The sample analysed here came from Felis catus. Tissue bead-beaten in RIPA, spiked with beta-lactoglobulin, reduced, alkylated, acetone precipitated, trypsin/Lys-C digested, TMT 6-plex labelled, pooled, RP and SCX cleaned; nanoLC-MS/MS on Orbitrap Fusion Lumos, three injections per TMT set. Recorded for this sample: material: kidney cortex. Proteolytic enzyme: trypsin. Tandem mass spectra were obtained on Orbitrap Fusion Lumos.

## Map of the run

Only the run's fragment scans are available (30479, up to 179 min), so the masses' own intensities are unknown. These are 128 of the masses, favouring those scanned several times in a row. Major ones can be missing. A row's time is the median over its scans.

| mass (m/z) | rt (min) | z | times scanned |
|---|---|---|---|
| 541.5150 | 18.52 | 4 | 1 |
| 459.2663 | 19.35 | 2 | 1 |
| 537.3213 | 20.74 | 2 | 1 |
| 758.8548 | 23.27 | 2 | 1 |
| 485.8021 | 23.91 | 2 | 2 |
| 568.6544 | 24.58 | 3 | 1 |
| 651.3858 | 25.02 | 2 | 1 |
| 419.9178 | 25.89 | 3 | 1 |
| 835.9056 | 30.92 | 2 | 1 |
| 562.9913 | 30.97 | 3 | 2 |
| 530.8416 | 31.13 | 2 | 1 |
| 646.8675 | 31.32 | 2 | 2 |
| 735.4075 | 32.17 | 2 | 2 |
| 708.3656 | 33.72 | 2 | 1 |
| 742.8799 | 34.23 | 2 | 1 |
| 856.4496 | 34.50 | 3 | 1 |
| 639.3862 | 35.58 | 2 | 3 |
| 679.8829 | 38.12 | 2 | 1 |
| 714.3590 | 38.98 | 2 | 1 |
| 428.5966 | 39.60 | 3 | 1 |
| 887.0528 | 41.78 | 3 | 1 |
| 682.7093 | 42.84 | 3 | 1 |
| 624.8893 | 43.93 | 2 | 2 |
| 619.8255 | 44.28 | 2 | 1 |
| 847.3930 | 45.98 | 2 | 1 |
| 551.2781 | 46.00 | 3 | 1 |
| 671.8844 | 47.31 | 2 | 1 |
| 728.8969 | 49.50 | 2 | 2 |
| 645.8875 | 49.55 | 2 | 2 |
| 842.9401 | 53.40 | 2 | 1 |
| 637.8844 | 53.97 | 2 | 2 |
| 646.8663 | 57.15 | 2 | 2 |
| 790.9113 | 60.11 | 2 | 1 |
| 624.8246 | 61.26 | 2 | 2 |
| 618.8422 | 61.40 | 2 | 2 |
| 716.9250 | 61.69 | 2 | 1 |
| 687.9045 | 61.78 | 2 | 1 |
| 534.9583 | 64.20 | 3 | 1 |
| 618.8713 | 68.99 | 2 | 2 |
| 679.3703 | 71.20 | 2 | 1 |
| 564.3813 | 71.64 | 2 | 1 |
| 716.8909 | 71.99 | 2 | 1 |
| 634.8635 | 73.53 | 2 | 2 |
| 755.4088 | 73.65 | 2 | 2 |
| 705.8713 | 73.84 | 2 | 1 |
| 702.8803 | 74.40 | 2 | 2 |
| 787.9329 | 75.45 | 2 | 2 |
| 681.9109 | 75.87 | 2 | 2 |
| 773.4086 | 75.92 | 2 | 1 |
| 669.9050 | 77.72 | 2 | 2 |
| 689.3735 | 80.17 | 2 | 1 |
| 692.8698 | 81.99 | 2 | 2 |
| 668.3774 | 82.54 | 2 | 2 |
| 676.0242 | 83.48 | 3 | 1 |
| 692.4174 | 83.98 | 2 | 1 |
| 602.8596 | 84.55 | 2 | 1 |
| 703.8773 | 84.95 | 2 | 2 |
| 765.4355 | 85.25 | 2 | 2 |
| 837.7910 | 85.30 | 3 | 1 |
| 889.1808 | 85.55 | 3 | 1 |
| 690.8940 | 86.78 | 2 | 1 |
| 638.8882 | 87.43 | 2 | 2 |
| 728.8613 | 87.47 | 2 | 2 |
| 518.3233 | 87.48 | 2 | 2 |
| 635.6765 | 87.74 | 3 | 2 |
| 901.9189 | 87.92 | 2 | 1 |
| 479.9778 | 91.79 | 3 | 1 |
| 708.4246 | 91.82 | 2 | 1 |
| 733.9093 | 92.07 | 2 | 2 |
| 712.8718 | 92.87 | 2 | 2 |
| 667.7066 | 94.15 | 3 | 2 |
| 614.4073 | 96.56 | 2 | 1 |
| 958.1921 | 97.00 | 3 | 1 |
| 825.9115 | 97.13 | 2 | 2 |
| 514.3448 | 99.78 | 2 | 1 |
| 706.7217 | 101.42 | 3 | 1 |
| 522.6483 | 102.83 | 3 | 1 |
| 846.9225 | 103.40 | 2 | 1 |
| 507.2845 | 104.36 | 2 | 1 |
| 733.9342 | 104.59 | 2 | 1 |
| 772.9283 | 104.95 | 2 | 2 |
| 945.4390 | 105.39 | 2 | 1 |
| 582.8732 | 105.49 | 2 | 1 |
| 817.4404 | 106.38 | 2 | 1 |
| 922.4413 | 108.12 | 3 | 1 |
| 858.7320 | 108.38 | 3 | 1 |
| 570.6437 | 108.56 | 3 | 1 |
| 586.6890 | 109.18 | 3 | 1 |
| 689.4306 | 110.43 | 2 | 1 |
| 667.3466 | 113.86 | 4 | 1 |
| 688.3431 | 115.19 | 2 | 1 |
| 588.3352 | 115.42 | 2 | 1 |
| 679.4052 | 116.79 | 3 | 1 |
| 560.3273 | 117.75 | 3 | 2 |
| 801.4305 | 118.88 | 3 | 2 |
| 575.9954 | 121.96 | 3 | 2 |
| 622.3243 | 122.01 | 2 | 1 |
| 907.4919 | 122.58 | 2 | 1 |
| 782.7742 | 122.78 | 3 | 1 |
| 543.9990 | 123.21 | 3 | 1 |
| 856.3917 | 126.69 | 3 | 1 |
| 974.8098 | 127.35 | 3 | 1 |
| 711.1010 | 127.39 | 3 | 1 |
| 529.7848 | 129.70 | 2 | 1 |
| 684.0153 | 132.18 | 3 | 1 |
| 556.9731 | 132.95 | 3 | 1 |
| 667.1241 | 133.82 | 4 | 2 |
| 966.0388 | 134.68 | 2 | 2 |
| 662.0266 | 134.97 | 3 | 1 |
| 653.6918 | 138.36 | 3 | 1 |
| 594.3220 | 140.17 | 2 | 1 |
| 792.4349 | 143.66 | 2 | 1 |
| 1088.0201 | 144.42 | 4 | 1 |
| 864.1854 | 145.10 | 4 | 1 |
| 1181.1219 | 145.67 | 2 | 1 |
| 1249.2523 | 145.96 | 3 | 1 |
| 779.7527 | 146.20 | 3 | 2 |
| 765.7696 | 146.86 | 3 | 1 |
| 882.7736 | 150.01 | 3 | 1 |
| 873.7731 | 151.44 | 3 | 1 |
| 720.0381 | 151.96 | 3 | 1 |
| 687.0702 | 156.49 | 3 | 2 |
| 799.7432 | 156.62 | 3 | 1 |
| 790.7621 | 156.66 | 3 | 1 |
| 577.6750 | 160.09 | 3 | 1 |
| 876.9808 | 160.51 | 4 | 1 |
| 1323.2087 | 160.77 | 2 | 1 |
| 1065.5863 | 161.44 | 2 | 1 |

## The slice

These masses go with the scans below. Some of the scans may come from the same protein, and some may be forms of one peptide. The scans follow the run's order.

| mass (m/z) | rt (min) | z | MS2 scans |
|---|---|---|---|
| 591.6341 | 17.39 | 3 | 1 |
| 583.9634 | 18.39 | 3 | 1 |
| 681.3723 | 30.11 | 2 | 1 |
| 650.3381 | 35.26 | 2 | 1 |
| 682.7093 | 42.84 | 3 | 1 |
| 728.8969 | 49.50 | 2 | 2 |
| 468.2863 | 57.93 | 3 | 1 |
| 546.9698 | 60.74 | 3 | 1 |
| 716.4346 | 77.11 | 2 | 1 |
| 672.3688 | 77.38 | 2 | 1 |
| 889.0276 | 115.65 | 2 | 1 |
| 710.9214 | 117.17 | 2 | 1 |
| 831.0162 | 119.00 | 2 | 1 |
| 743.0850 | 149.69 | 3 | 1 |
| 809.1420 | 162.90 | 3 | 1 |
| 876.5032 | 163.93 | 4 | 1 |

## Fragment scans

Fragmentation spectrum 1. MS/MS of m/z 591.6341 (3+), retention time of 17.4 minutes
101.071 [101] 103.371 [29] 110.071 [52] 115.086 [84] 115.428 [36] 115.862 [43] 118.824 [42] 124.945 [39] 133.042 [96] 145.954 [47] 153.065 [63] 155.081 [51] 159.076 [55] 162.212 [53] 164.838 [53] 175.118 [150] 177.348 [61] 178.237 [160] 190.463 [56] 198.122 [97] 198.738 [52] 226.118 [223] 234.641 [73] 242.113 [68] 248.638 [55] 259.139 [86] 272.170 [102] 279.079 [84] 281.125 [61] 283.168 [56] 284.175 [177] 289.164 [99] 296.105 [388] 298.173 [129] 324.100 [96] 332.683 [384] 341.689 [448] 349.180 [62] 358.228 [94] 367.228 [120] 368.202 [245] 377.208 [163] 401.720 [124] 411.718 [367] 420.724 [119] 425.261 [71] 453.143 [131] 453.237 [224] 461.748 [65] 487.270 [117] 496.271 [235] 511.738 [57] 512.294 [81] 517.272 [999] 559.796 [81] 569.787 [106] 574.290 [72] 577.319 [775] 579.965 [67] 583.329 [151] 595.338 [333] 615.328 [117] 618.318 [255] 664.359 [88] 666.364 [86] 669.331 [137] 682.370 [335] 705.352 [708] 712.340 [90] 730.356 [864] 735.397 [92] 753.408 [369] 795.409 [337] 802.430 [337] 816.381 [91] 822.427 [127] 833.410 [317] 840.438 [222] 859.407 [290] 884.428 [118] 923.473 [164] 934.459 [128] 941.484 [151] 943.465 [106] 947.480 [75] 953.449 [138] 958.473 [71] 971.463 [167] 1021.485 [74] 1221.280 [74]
Assigned peaks: 175.118 -> y1; 272.170 -> y2; 577.319 -> y5; 289.164 -> y5²⁺; 802.430 -> y7; 401.720 -> y7²⁺; 358.228 -> b1; 487.270 -> b2; 615.328 -> b3; 730.356 -> b4; 884.428 -> b6; 971.463 -> b7; 712.340 -> b4-H2O; 953.449 -> b7-H2O; 943.465 -> a7; 242.113 -> internal PGS; 101.071 -> Q immonium; 110.071 -> H immonium
Putative IDs: {"[TMT6plex]-QEQDPGSPQPAHPR": "99%"}
Protein: Drebrin like (A0ABI7X5Z9)

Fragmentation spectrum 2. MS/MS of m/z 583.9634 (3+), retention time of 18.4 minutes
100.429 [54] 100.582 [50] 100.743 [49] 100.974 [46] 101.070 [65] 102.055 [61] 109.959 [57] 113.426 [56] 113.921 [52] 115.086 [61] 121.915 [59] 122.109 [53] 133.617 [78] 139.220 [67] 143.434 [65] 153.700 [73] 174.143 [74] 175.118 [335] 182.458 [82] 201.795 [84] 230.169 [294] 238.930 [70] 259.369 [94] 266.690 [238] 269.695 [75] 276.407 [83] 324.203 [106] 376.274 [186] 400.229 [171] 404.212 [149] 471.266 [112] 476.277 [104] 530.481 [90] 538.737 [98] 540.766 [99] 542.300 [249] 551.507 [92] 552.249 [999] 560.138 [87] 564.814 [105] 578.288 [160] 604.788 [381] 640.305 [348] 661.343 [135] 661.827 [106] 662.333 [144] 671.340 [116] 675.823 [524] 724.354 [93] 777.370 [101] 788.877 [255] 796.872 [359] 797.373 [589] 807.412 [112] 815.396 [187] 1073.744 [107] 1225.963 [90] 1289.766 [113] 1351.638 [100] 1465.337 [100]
Assigned peaks: 175.118 -> y1; 400.229 -> y3; 471.266 -> y4; 542.300 -> y5; 671.340 -> y6; 815.396 -> y8; 807.412 -> b4; 404.212 -> b4²⁺; 604.788 -> b8²⁺; 640.305 -> b9²⁺; 675.823 -> b10²⁺; 724.354 -> b11²⁺; 797.373 -> y8-H2O; 661.343 -> b3-NH3; 578.288 -> precursor-NH3³⁺; 101.070 -> Q immonium; 102.055 -> E immonium; 230.169 -> whole tag
Putative IDs: {"[TMT6plex]-YREEQGSEAAPQR": "99%"}
Protein: Drebrin like (A0ABI7X5Z9)

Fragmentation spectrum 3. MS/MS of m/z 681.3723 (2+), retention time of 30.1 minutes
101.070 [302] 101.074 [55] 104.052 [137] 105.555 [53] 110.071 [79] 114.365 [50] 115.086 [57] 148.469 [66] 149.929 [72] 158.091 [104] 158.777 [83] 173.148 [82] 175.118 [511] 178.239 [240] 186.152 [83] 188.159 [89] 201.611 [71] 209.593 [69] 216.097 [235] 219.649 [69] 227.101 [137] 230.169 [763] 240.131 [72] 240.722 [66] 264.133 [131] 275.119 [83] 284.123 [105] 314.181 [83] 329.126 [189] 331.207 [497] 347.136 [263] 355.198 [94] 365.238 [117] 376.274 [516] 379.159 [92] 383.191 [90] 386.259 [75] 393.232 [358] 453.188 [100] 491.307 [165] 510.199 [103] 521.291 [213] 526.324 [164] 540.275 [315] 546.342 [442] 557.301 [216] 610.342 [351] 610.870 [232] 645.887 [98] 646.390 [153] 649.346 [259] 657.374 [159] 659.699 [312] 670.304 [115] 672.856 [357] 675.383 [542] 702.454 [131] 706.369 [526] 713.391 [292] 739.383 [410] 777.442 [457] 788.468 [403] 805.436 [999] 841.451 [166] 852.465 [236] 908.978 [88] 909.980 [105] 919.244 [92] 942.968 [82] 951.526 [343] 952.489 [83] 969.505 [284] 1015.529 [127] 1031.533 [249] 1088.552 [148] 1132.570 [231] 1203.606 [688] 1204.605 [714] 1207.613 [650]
Assigned peaks: 175.118 -> y1; 331.207 -> y3; 557.301 -> y5; 713.391 -> y7; 841.451 -> y8; 969.505 -> y9; 393.232 -> b1; 521.291 -> b2; 649.346 -> b3; 706.369 -> b4; 805.436 -> b5; 1031.533 -> b7; 1088.552 -> b8; 158.091 -> y1-NH3; 314.181 -> y3-NH3; 540.275 -> y5-NH3; 952.489 -> y9-NH3; 365.238 -> a1; 777.442 -> a5; 672.856 -> precursor-NH3²⁺; 284.123 -> internal PEG; 383.191 -> internal GVPE; 101.070 -> Q immonium; 230.169 -> whole tag
Putative IDs: {"[TMT6plex]-YQQGVPEGVR": "99%"}
Protein: CAF17 C-terminal domain-containing protein (IBA57, A0ABI7ZZ04)

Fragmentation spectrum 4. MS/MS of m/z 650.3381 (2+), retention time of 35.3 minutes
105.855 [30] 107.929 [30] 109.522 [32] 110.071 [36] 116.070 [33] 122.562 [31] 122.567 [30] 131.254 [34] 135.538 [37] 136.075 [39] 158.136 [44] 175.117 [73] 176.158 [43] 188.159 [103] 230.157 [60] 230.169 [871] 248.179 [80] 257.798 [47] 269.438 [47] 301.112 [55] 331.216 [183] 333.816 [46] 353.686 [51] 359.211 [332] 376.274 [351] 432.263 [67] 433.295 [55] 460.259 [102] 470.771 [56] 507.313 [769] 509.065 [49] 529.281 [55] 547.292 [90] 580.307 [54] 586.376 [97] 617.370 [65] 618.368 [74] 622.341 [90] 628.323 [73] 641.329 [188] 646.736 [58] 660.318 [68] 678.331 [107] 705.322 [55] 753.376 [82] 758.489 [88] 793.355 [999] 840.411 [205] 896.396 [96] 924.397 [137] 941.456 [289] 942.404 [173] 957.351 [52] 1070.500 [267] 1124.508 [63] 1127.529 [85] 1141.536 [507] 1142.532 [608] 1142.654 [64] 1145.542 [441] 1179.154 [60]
Assigned peaks: 376.274 -> y1; 507.313 -> y2; 622.341 -> y3; 753.376 -> y4; 840.411 -> y5; 941.456 -> y6; 359.211 -> b1; 460.259 -> b2; 547.292 -> b3; 678.331 -> b4; 793.355 -> b5; 924.397 -> b6; 529.281 -> b3-H2O; 660.318 -> b4-H2O; 331.216 -> a1; 432.263 -> a2; 896.396 -> a6; 641.329 -> precursor-H2O²⁺; 230.169 -> whole tag
Putative IDs: {"[TMT6plex]-ETSMDMK[TMT6plex]": "99%"}
Protein: NADH dehydrogenase [ubiquinone] iron-sulfur protein 8, mitochondrial (NDUFS8, A0ABI8AIX6)

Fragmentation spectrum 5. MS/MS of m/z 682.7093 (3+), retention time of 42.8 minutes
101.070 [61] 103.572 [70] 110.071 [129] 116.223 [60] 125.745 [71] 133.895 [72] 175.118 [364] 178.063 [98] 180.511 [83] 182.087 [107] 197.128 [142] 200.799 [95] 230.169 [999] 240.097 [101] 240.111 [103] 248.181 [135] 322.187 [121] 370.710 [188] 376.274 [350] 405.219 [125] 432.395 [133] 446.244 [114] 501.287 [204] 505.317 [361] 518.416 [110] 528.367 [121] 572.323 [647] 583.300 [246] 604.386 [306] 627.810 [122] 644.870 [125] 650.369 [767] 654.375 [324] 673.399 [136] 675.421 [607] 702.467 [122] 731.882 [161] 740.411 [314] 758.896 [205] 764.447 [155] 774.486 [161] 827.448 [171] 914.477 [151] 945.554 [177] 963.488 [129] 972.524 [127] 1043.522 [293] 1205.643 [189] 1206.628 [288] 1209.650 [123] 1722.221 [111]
Assigned peaks: 505.317 -> y2; 604.386 -> y3; 675.421 -> y4; 774.486 -> y5; 501.287 -> b3; 572.323 -> b4; 740.411 -> b6; 827.448 -> b7; 914.477 -> b8; 1043.522 -> b9; 528.367 -> internal AVK[TMT6plex]; 101.070 -> Q immonium; 230.169 -> whole tag
Putative IDs: {"[TMT6plex]-AAEAPASSEQTVAVK[TMT6plex]E": "99%"}
Protein: Brain abundant membrane attached signal protein 1 (BASP1, A0ABI7YMM6)

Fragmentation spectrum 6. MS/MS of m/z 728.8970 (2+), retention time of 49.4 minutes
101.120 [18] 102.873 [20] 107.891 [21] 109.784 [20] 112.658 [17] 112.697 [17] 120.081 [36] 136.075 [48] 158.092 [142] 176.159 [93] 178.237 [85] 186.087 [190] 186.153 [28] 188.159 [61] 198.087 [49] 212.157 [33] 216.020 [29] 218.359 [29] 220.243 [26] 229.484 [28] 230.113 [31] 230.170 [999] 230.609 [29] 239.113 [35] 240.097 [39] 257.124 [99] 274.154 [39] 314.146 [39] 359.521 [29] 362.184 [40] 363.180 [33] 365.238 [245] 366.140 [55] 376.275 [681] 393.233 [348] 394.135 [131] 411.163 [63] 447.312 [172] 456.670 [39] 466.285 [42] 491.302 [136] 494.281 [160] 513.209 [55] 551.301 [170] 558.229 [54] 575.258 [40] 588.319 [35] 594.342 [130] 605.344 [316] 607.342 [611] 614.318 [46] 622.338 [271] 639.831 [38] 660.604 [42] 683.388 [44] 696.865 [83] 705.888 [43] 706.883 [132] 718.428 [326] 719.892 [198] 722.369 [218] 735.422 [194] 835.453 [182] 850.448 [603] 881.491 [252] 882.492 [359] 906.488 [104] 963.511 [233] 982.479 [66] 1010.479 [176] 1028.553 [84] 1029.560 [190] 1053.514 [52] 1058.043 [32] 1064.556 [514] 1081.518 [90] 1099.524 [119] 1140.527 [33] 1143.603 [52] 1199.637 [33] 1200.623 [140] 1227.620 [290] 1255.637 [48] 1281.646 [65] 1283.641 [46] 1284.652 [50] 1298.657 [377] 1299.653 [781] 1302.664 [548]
Assigned peaks: 376.275 -> y1; 447.312 -> y2; 607.342 -> y3; 722.369 -> y4; 835.453 -> y5; 906.488 -> y6; 963.511 -> y7; 1064.556 -> y8; 393.233 -> b1; 494.281 -> b2; 551.301 -> b3; 622.338 -> b4; 735.422 -> b5; 850.448 -> b6; 1010.479 -> b7; 1081.518 -> b8; 365.238 -> a1; 466.285 -> a2; 594.342 -> a4; 982.479 -> a7; 1053.514 -> a8; 719.892 -> precursor-H2O²⁺; 230.113 -> internal TGA; 136.075 -> Y immonium; 230.170 -> whole tag
Putative IDs: {"[TMT6plex]-YTGALDC[Carbamidomethyl]AK[TMT6plex]": "99%"}
Protein: Solute carrier family 25 member 20 (SLC25A20, A0ABI8AT07)

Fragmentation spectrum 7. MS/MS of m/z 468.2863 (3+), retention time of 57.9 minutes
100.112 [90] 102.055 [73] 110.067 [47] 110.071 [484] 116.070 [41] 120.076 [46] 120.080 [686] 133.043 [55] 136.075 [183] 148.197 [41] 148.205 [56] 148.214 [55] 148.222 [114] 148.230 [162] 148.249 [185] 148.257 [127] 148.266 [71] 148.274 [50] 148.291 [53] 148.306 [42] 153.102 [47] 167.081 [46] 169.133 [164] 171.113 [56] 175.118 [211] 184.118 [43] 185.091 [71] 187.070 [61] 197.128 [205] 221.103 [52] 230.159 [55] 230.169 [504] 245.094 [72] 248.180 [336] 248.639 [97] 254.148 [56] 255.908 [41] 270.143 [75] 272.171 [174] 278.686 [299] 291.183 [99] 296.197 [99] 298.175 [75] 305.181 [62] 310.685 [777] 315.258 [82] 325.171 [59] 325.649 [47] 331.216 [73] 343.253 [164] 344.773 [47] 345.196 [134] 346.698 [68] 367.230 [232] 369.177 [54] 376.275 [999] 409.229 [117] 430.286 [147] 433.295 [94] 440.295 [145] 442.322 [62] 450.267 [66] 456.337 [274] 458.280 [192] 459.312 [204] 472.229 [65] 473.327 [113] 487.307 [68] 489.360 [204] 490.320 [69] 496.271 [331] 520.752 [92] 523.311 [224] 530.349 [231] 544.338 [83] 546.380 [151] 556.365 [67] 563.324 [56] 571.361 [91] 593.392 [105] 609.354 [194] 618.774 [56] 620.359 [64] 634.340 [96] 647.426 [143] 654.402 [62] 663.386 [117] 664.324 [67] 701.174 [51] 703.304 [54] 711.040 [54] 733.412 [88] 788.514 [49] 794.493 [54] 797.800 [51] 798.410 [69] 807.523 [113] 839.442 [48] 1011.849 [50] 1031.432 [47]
Assigned peaks: 376.275 -> y1; 489.360 -> y2; 546.380 -> y3; 647.426 -> y4; 794.493 -> y5; 367.230 -> b1; 184.118 -> b1²⁺; 496.271 -> b2; 248.639 -> b2²⁺; 609.354 -> b3; 305.181 -> b3²⁺; 102.055 -> E immonium; 110.071 -> H immonium; 120.080 -> F immonium; 230.169 -> whole tag
Putative IDs: {"[TMT6plex]-HELFTGIK[TMT6plex]": "99%"}
Protein: phenylalanine--tRNA ligase (FARS2, A0ABI7XXV9)

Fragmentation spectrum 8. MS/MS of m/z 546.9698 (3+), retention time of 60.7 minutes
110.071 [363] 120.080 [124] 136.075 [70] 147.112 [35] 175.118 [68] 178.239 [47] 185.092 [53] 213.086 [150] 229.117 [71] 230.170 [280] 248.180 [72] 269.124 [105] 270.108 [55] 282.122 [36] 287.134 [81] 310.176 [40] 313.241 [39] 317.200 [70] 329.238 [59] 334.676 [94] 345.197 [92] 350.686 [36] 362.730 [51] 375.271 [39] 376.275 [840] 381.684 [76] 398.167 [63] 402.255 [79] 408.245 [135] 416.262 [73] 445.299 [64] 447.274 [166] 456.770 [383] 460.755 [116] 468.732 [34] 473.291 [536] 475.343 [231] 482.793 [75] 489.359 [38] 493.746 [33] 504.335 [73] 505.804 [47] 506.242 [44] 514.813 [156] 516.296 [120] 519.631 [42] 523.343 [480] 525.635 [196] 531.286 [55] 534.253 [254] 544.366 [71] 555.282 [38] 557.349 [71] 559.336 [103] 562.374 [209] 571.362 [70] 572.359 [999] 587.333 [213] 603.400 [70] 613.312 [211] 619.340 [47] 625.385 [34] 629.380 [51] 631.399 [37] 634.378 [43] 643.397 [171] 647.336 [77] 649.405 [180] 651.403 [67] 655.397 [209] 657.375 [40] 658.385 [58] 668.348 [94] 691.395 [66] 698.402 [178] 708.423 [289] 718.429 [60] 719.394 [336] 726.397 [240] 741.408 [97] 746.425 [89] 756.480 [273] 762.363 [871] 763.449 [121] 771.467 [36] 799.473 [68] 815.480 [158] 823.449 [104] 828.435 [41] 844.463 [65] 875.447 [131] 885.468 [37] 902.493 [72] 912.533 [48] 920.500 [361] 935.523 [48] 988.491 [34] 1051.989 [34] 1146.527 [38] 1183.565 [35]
Assigned peaks: 376.275 -> y1; 523.343 -> y2; 651.403 -> y3; 708.423 -> y4; 823.449 -> y5; 920.500 -> y6; 460.755 -> y6²⁺; 402.255 -> b2; 473.291 -> b3; 572.359 -> b4; 719.394 -> b5; 988.491 -> b8; 634.378 -> y3-NH3; 691.395 -> y4-NH3; 902.493 -> y6-H2O; 655.397 -> b5-CH4SO; 445.299 -> a3; 544.366 -> a4; 525.635 -> precursor-CH4SO³⁺; 270.108 -> internal PDG; 398.167 -> internal PDGQ; 120.080 -> F immonium; 230.170 -> whole tag
Putative IDs: {"[TMT6plex]-ATAVM[Oxidation]PDGQFK[TMT6plex]": "99%"}
Protein: Peroxiredoxin-1 (PRDX1, A0ABI8A017)

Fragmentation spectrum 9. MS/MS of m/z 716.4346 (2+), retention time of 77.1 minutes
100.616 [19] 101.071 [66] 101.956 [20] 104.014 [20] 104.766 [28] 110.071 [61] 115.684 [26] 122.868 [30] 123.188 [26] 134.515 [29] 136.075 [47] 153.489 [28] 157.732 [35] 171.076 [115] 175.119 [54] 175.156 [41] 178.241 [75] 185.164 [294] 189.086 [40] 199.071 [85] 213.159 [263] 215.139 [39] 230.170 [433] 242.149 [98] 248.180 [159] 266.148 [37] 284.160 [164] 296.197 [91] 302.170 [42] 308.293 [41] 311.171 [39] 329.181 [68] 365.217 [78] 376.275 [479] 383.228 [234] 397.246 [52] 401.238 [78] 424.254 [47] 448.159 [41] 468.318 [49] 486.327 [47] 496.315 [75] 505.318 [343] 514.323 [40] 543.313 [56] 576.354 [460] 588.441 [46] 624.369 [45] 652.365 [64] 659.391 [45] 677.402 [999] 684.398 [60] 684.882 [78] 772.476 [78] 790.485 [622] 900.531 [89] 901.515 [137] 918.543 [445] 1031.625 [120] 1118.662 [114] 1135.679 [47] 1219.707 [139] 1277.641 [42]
Assigned peaks: 376.275 -> y1; 505.318 -> y2; 576.354 -> y3; 677.402 -> y4; 790.485 -> y5; 918.543 -> y6; 1031.625 -> y7; 1118.662 -> y8; 1219.707 -> y9; 213.159 -> b2; 401.238 -> b4; 514.323 -> b5; 659.391 -> y4-H2O; 772.476 -> y5-H2O; 900.531 -> y6-H2O; 901.515 -> y6-NH3; 296.197 -> b3-H2O; 383.228 -> b4-H2O; 496.315 -> b5-H2O; 624.369 -> b6-H2O; 185.164 -> a2; 486.327 -> a5; 171.076 -> internal TS-H2O; 189.086 -> internal TS; 215.139 -> internal IT; 242.149 -> internal LQ; 284.160 -> internal ITS-H2O; 302.170 -> internal ITS; 311.171 -> internal SLQ-H2O; 329.181 -> internal SLQ; 101.071 -> Q immonium; 230.170 -> whole tag
Putative IDs: {"VITSLQLTAEK[TMT6plex]": "99%"}
Protein: Peroxiredoxin-6 (PRDX6, A0ABI7WDJ7)

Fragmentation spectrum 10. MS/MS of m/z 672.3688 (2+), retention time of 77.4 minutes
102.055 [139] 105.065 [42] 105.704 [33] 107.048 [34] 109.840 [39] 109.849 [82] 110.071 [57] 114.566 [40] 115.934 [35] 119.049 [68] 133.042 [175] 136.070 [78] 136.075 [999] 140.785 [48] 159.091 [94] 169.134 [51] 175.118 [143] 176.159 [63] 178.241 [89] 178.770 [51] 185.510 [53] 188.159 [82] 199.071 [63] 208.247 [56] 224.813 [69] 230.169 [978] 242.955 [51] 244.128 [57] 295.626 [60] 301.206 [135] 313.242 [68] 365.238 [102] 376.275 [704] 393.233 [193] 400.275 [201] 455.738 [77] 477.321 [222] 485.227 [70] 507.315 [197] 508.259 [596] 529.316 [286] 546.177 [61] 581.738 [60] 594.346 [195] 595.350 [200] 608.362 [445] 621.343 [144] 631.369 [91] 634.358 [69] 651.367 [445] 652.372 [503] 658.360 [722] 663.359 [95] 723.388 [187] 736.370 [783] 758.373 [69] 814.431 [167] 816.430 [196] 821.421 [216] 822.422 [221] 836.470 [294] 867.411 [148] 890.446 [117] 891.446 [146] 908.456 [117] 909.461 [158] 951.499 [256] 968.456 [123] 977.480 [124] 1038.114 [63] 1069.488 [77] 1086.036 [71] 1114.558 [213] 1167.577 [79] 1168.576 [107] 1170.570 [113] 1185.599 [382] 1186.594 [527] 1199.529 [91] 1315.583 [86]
Assigned peaks: 376.275 -> y1; 477.321 -> y2; 608.362 -> y3; 723.388 -> y4; 836.470 -> y5; 951.499 -> y6; 393.233 -> b1; 508.259 -> b2; 621.343 -> b3; 736.370 -> b4; 867.411 -> b5; 968.456 -> b6; 365.238 -> a1; 663.359 -> precursor-H2O²⁺; 136.075 -> Y immonium; 230.169 -> whole tag
Putative IDs: {"[TMT6plex]-YDIDMTK[TMT6plex]": "99%"}
Protein: NADH dehydrogenase [ubiquinone] iron-sulfur protein 8, mitochondrial (NDUFS8, A0ABI8AIX6)

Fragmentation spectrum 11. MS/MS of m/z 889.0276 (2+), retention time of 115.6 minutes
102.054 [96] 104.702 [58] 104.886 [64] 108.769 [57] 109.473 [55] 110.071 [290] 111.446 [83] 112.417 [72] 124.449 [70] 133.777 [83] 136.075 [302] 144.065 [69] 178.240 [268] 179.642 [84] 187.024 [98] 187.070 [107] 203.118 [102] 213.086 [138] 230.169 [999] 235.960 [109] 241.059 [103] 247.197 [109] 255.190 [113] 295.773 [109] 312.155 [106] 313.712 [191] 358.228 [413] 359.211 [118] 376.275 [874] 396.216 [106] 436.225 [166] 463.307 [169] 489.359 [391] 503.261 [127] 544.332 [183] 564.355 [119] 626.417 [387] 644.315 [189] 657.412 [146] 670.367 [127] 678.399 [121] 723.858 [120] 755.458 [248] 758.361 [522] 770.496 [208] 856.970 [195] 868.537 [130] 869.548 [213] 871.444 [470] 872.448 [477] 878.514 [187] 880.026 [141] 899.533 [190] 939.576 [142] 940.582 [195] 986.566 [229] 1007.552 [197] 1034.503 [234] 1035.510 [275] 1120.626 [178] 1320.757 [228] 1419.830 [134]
Assigned peaks: 376.275 -> y1; 463.307 -> y2; 564.355 -> y3; 678.399 -> y4; 878.514 -> y6; 1007.552 -> y7; 1320.757 -> y10; 1419.830 -> y11; 358.228 -> b1; 544.332 -> b3; 657.412 -> b4; 770.496 -> b5; 899.533 -> b6; 986.566 -> b7; 880.026 -> precursor-H2O²⁺; 102.054 -> E immonium; 230.169 -> whole tag
Putative IDs: {"[TMT6plex]-QVSILESINTSK[TMT6plex]": "99%"}
Protein: E3 UFM1-protein ligase 1 (UFL1, A0ABI7WWD3)

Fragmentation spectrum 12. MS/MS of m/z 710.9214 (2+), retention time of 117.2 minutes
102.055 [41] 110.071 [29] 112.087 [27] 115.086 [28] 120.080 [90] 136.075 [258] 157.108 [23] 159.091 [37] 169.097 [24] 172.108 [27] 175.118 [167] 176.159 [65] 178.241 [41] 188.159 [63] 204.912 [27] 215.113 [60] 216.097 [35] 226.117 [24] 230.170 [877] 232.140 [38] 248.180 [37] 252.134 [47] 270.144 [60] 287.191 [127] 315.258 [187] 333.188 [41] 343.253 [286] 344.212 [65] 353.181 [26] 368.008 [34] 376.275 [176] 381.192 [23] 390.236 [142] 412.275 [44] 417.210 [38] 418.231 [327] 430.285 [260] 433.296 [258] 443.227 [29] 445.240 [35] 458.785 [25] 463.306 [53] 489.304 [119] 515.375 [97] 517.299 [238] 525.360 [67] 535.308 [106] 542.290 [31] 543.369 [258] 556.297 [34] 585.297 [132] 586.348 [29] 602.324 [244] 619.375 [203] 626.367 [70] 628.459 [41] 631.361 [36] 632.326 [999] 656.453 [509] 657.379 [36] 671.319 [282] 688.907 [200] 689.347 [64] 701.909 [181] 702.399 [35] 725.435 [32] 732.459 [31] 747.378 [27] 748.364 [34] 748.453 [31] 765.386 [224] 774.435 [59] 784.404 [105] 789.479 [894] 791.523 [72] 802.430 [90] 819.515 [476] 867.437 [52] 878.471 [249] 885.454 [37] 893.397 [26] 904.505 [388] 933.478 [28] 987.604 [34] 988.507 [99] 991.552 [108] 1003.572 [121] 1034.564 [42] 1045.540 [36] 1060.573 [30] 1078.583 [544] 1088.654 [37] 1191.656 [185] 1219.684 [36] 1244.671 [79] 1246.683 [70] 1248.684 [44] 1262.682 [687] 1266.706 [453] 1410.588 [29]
Assigned peaks: 175.118 -> y1; 232.140 -> y2; 333.188 -> y3; 602.324 -> y6; 765.386 -> y7; 878.471 -> y8; 991.552 -> y9; 1078.583 -> y10; 343.253 -> b1; 430.285 -> b2; 543.369 -> b3; 656.453 -> b4; 819.515 -> b5; 987.604 -> b7; 1088.654 -> b8; 157.108 -> y1-H2O; 215.113 -> y2-NH3; 417.210 -> y4-NH3; 585.297 -> y6-NH3; 747.378 -> y7-H2O; 748.364 -> y7-NH3; 1060.573 -> y10-H2O; 412.275 -> b2-H2O; 525.360 -> b3-H2O; 315.258 -> a1; 515.375 -> a3; 628.459 -> a4; 791.523 -> a5; 701.909 -> precursor-H2O²⁺; 702.399 -> precursor-NH3²⁺; 252.134 -> internal PAT-H2O; 270.144 -> internal PAT; 390.236 -> internal ILY; 112.087 -> R-NH3 immonium; 136.075 -> Y immonium; 230.170 -> whole tag
Putative IDs: {"[TMT6plex]-LSILYPATTGR": "99%"}
Protein: Peroxiredoxin-6 (PRDX6, A0ABI7WDJ7)

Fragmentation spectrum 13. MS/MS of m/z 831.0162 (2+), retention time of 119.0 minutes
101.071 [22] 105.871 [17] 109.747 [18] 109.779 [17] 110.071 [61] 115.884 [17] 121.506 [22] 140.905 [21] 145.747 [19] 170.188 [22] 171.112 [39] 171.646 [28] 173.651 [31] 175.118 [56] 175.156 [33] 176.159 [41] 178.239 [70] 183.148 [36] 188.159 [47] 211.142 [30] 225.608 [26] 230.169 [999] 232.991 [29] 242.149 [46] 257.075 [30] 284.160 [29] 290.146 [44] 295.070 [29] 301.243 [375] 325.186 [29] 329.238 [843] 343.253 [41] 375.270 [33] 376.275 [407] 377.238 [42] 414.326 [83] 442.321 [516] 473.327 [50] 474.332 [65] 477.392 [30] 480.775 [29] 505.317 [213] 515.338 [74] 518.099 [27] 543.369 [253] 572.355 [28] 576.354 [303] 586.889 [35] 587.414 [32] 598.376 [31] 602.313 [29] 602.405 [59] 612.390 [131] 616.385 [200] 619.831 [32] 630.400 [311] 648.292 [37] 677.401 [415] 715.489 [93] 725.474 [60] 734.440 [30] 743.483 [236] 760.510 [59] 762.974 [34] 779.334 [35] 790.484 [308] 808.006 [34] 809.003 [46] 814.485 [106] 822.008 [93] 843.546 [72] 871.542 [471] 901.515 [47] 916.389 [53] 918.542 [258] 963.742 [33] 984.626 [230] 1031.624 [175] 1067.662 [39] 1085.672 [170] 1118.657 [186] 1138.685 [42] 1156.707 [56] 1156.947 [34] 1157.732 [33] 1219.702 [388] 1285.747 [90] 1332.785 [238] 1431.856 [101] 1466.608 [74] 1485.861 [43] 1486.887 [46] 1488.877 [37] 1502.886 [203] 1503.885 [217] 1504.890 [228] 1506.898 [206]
Relative to scan 9, the neutral mass is about 229.16 Da heavier. The peaks in common include scan 9's y2, y3, y4, y5, y6, y7, y8 and y9. Moved by the same mass: scan 9's b2 to 442.321, b4 to 630.400, b5 to 743.483.
Assigned peaks: 376.275 -> y1; 505.317 -> y2; 576.354 -> y3; 677.401 -> y4; 790.484 -> y5; 918.542 -> y6; 1031.624 -> y7; 1118.657 -> y8; 1219.702 -> y9; 1332.785 -> y10; 329.238 -> b1; 442.321 -> b2; 543.369 -> b3; 630.400 -> b4; 743.483 -> b5; 871.542 -> b6; 984.626 -> b7; 1085.672 -> b8; 1156.707 -> b9; 1285.747 -> b10; 901.515 -> y6-NH3; 612.390 -> b4-H2O; 725.474 -> b5-H2O; 1067.662 -> b8-H2O; 301.243 -> a1; 414.326 -> a2; 602.405 -> a4; 715.489 -> a5; 843.546 -> a6; 822.008 -> precursor-H2O²⁺; 242.149 -> internal LQ; 101.071 -> Q immonium; 230.169 -> whole tag
Putative IDs: {"[TMT6plex]-VITSLQLTAEK[TMT6plex]": "99%"}
Protein: Peroxiredoxin-6 (PRDX6, A0ABI7WDJ7)

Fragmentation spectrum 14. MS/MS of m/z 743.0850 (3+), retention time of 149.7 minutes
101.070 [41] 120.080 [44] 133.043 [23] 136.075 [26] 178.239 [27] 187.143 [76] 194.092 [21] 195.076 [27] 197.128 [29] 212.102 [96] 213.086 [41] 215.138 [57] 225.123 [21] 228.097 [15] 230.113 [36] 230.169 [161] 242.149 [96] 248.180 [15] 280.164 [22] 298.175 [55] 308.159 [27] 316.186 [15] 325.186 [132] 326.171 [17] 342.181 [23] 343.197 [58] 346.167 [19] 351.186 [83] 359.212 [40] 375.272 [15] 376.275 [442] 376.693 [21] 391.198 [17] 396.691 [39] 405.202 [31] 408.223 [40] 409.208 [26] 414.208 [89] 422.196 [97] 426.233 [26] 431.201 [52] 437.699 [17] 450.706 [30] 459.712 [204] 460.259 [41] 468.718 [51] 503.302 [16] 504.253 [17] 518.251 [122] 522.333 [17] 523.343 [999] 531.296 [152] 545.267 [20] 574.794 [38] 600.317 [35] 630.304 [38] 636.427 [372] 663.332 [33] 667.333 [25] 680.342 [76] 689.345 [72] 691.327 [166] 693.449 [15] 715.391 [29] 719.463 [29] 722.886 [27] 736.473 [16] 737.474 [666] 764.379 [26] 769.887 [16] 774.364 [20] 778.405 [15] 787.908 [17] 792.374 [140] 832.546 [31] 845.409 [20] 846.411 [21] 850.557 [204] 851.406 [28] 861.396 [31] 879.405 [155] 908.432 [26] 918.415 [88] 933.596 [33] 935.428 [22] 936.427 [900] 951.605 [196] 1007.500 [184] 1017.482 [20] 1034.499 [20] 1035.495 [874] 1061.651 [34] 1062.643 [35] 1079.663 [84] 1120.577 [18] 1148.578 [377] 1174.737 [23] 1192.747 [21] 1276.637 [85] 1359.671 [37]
Assigned peaks: 376.275 -> y1; 523.343 -> y2; 636.427 -> y3; 737.474 -> y4; 850.557 -> y5; 951.605 -> y6; 1079.663 -> y7; 1192.747 -> y8; 359.212 -> b1; 460.259 -> b2; 531.296 -> b3; 691.327 -> b4; 792.374 -> b5; 879.405 -> b6; 936.427 -> b7; 1035.495 -> b8; 1148.578 -> b9; 1276.637 -> b10; 719.463 -> y4-H2O; 832.546 -> y5-H2O; 933.596 -> y6-H2O; 1061.651 -> y7-H2O; 1062.643 -> y7-NH3; 1174.737 -> y8-H2O; 774.364 -> b5-H2O; 861.396 -> b6-H2O; 918.415 -> b7-H2O; 1017.482 -> b8-H2O; 1359.671 -> b11-H2O; 503.302 -> a3; 663.332 -> a4; 764.379 -> a5; 851.406 -> a6; 908.432 -> a7; 1007.500 -> a8; 1120.577 -> a9; 187.143 -> internal TL-CO; 197.128 -> internal TL-H2O; 212.102 -> internal QT-H2O; 215.138 -> internal TL; 230.113 -> internal QT; 242.149 -> internal LQ; 298.175 -> internal TLT-H2O; 316.186 -> internal TLT; 325.186 -> internal LQT-H2O; 343.197 -> internal LQT; 101.070 -> Q immonium; 120.080 -> F immonium; 133.043 -> C(cam) immonium; 230.169 -> whole tag
Putative IDs: {"[TMT6plex]-ETAC[Carbamidomethyl]TSGVLQTLTLFK[TMT6plex]": "99%"}
Protein: Aspartyl aminopeptidase (DNPEP, A0ABI7XXC0)

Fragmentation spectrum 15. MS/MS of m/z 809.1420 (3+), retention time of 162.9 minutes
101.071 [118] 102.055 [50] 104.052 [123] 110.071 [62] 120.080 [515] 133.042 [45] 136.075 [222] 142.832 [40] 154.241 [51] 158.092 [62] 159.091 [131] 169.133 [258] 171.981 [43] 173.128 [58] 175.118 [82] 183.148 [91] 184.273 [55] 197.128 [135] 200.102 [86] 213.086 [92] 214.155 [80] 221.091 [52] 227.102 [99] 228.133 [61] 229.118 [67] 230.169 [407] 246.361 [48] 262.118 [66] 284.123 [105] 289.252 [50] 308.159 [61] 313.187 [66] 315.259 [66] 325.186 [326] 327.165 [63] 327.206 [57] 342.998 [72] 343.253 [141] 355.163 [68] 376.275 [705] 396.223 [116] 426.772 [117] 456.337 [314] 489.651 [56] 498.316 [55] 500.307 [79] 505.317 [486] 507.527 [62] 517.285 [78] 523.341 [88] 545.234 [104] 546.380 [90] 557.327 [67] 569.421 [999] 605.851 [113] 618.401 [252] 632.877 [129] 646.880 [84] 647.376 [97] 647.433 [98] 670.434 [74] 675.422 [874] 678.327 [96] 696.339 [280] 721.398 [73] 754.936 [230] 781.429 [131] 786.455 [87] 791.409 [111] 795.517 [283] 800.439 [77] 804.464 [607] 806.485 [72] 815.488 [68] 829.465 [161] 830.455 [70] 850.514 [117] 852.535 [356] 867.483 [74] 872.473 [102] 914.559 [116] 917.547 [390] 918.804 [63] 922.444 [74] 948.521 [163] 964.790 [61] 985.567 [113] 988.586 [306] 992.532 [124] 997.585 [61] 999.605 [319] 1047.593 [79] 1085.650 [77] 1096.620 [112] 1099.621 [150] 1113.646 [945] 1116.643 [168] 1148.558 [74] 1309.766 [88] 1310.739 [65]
Assigned peaks: 376.275 -> y1; 505.317 -> y2; 618.401 -> y3; 675.422 -> y4; 804.464 -> y5; 917.547 -> y6; 988.586 -> y7; 1116.643 -> y8; 343.253 -> b1; 456.337 -> b2; 569.421 -> b3; 795.517 -> b5; 852.535 -> b6; 999.605 -> b7; 1113.646 -> b8; 1309.766 -> b10; 786.455 -> y5-H2O; 1099.621 -> y8-NH3; 1096.620 -> b8-NH3; 315.259 -> a1; 1085.650 -> a8; 169.133 -> internal PV-CO; 197.128 -> internal PV; 200.102 -> internal QA; 227.102 -> internal PE; 228.133 -> internal VQ; 262.118 -> internal FN; 284.123 -> internal PEG; 313.187 -> internal QAL; 325.186 -> internal PVQ; 396.223 -> internal PVQA; 545.234 -> internal PEGFN; 101.071 -> Q immonium; 102.055 -> E immonium; 120.080 -> F immonium; 230.169 -> whole tag
Putative IDs: {"[TMT6plex]-ILLPEGFNPVQALEGLEK[TMT6plex]": "99%"}
Protein: BEACH domain-containing protein (WDR81, A0ABI8AJJ9)

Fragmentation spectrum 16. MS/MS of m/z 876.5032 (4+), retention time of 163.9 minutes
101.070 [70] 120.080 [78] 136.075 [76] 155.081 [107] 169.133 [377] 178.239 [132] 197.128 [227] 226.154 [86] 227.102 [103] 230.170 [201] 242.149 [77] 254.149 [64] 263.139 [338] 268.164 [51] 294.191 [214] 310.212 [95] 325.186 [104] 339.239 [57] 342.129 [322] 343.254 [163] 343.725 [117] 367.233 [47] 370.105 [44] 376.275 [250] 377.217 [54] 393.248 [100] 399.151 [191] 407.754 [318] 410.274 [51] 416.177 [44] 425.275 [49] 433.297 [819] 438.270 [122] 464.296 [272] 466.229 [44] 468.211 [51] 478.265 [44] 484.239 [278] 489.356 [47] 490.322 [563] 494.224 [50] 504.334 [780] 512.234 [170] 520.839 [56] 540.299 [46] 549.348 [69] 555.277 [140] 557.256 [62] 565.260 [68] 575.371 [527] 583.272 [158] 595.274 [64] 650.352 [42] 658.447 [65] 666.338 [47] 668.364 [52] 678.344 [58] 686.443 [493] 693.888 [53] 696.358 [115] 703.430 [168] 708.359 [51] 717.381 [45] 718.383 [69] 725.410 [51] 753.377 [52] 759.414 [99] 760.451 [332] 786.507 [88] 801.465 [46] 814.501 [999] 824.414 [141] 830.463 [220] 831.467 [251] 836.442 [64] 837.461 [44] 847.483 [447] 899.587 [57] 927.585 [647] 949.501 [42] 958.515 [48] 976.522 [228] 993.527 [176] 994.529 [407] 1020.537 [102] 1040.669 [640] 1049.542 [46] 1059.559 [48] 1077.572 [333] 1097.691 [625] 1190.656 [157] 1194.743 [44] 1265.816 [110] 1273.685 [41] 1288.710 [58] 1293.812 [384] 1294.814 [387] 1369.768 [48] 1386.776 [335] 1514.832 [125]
Assigned peaks: 376.275 -> y1; 433.297 -> y2; 504.334 -> y3; 575.371 -> y4; 703.430 -> y5; 760.451 -> y6; 847.483 -> y7; 976.522 -> y8; 1077.572 -> y9; 1190.656 -> y10; 1386.776 -> y12; 693.888 -> y12²⁺; 1514.832 -> y14; 1288.710 -> y25²⁺; 343.254 -> b1; 490.322 -> b2; 686.443 -> b4; 814.501 -> b5; 927.585 -> b6; 1040.669 -> b7; 1097.691 -> b8; 1194.743 -> b9; 1293.812 -> b10; 830.463 -> y7-NH3; 958.515 -> y8-H2O; 1059.559 -> y9-H2O; 658.447 -> a4; 786.507 -> a5; 899.587 -> a6; 1265.816 -> a10; 155.081 -> internal GP; 169.133 -> internal PV-CO; 197.128 -> internal PV; 227.102 -> internal PE; 242.149 -> internal QL; 254.149 -> internal GPV; 268.164 -> internal LGP; 310.212 -> internal PVL; 325.186 -> internal PVQ; 342.129 -> internal PED; 367.233 -> internal LGPV; 399.151 -> internal PEDG; 438.270 -> internal PVQL; 512.234 -> internal PEDGI; 540.299 -> internal PVLTE; 583.272 -> internal PEDGIA; 595.274 -> internal PVPEDG; 101.070 -> Q immonium; 120.080 -> F immonium; 230.170 -> whole tag; 1294.814 -> b10+i
Putative IDs: {"[TMT6plex]-LFPVQLLGPVPEDGIALGAPVLTESGQAAGK[TMT6plex]": "99%"}
Protein: CAF17 C-terminal domain-containing protein (IBA57, A0ABI7ZZ04)

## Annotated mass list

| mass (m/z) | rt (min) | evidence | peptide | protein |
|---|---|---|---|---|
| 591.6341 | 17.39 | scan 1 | [TMT6plex]-QEQDPGSPQPAHPR | Drebrin like (A0ABI7X5Z9) |
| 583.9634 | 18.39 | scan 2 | [TMT6plex]-YREEQGSEAAPQR | Drebrin like (A0ABI7X5Z9) |
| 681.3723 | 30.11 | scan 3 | [TMT6plex]-YQQGVPEGVR | IBA57 |
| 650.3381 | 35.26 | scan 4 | [TMT6plex]-ETSMDMK[TMT6plex] | NDUFS8 |
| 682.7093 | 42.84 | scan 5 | [TMT6plex]-AAEAPASSEQTVAVK[TMT6plex]E | BASP1 |
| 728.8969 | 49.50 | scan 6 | [TMT6plex]-YTGALDC[Carbamidomethyl]AK[TMT6plex] | SLC25A20 |
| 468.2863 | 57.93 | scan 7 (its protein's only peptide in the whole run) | [TMT6plex]-HELFTGIK[TMT6plex] | FARS2 (rests on one peptide) |
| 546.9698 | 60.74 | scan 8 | [TMT6plex]-ATAVM[Oxidation]PDGQFK[TMT6plex] | PRDX1 |
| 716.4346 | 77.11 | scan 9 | VITSLQLTAEK[TMT6plex] | PRDX6 |
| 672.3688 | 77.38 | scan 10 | [TMT6plex]-YDIDMTK[TMT6plex] | NDUFS8 |
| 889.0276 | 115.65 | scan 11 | [TMT6plex]-QVSILESINTSK[TMT6plex] | UFL1 |
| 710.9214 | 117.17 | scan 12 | [TMT6plex]-LSILYPATTGR | PRDX6 |
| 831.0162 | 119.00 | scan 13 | [TMT6plex]-VITSLQLTAEK[TMT6plex] | PRDX6 |
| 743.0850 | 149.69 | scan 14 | [TMT6plex]-ETAC[Carbamidomethyl]TSGVLQTLTLFK[TMT6plex] | DNPEP |
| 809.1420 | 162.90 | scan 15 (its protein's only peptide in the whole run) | [TMT6plex]-ILLPEGFNPVQALEGLEK[TMT6plex] | WDR81 (rests on one peptide) |
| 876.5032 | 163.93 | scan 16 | [TMT6plex]-LFPVQLLGPVPEDGIALGAPVLTESGQAAGK[TMT6plex] | IBA57 |

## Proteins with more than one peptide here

- Scans 1 and 2: 2 peptides of Drebrin like (A0ABI7X5Z9). These scans cover residues 329-341 and 354-367 of its 536 residues.
- Scans 3 and 16: 2 peptides of CAF17 C-terminal domain-containing protein (IBA57, A0ABI7ZZ04). These scans cover residues 333-342 and 388-418 of its 465 residues.
- Scans 4 and 10: 2 peptides of NADH dehydrogenase [ubiquinone] iron-sulfur protein 8, mitochondrial (NDUFS8, A0ABI8AIX6). These scans cover residues 64-70 and 164-170 of its 231 residues.
- Scans 9, 12 and 13: 2 peptides of Peroxiredoxin-6 (PRDX6, A0ABI7WDJ7). These scans cover residues 145-155 and 163-173 of its 224 residues.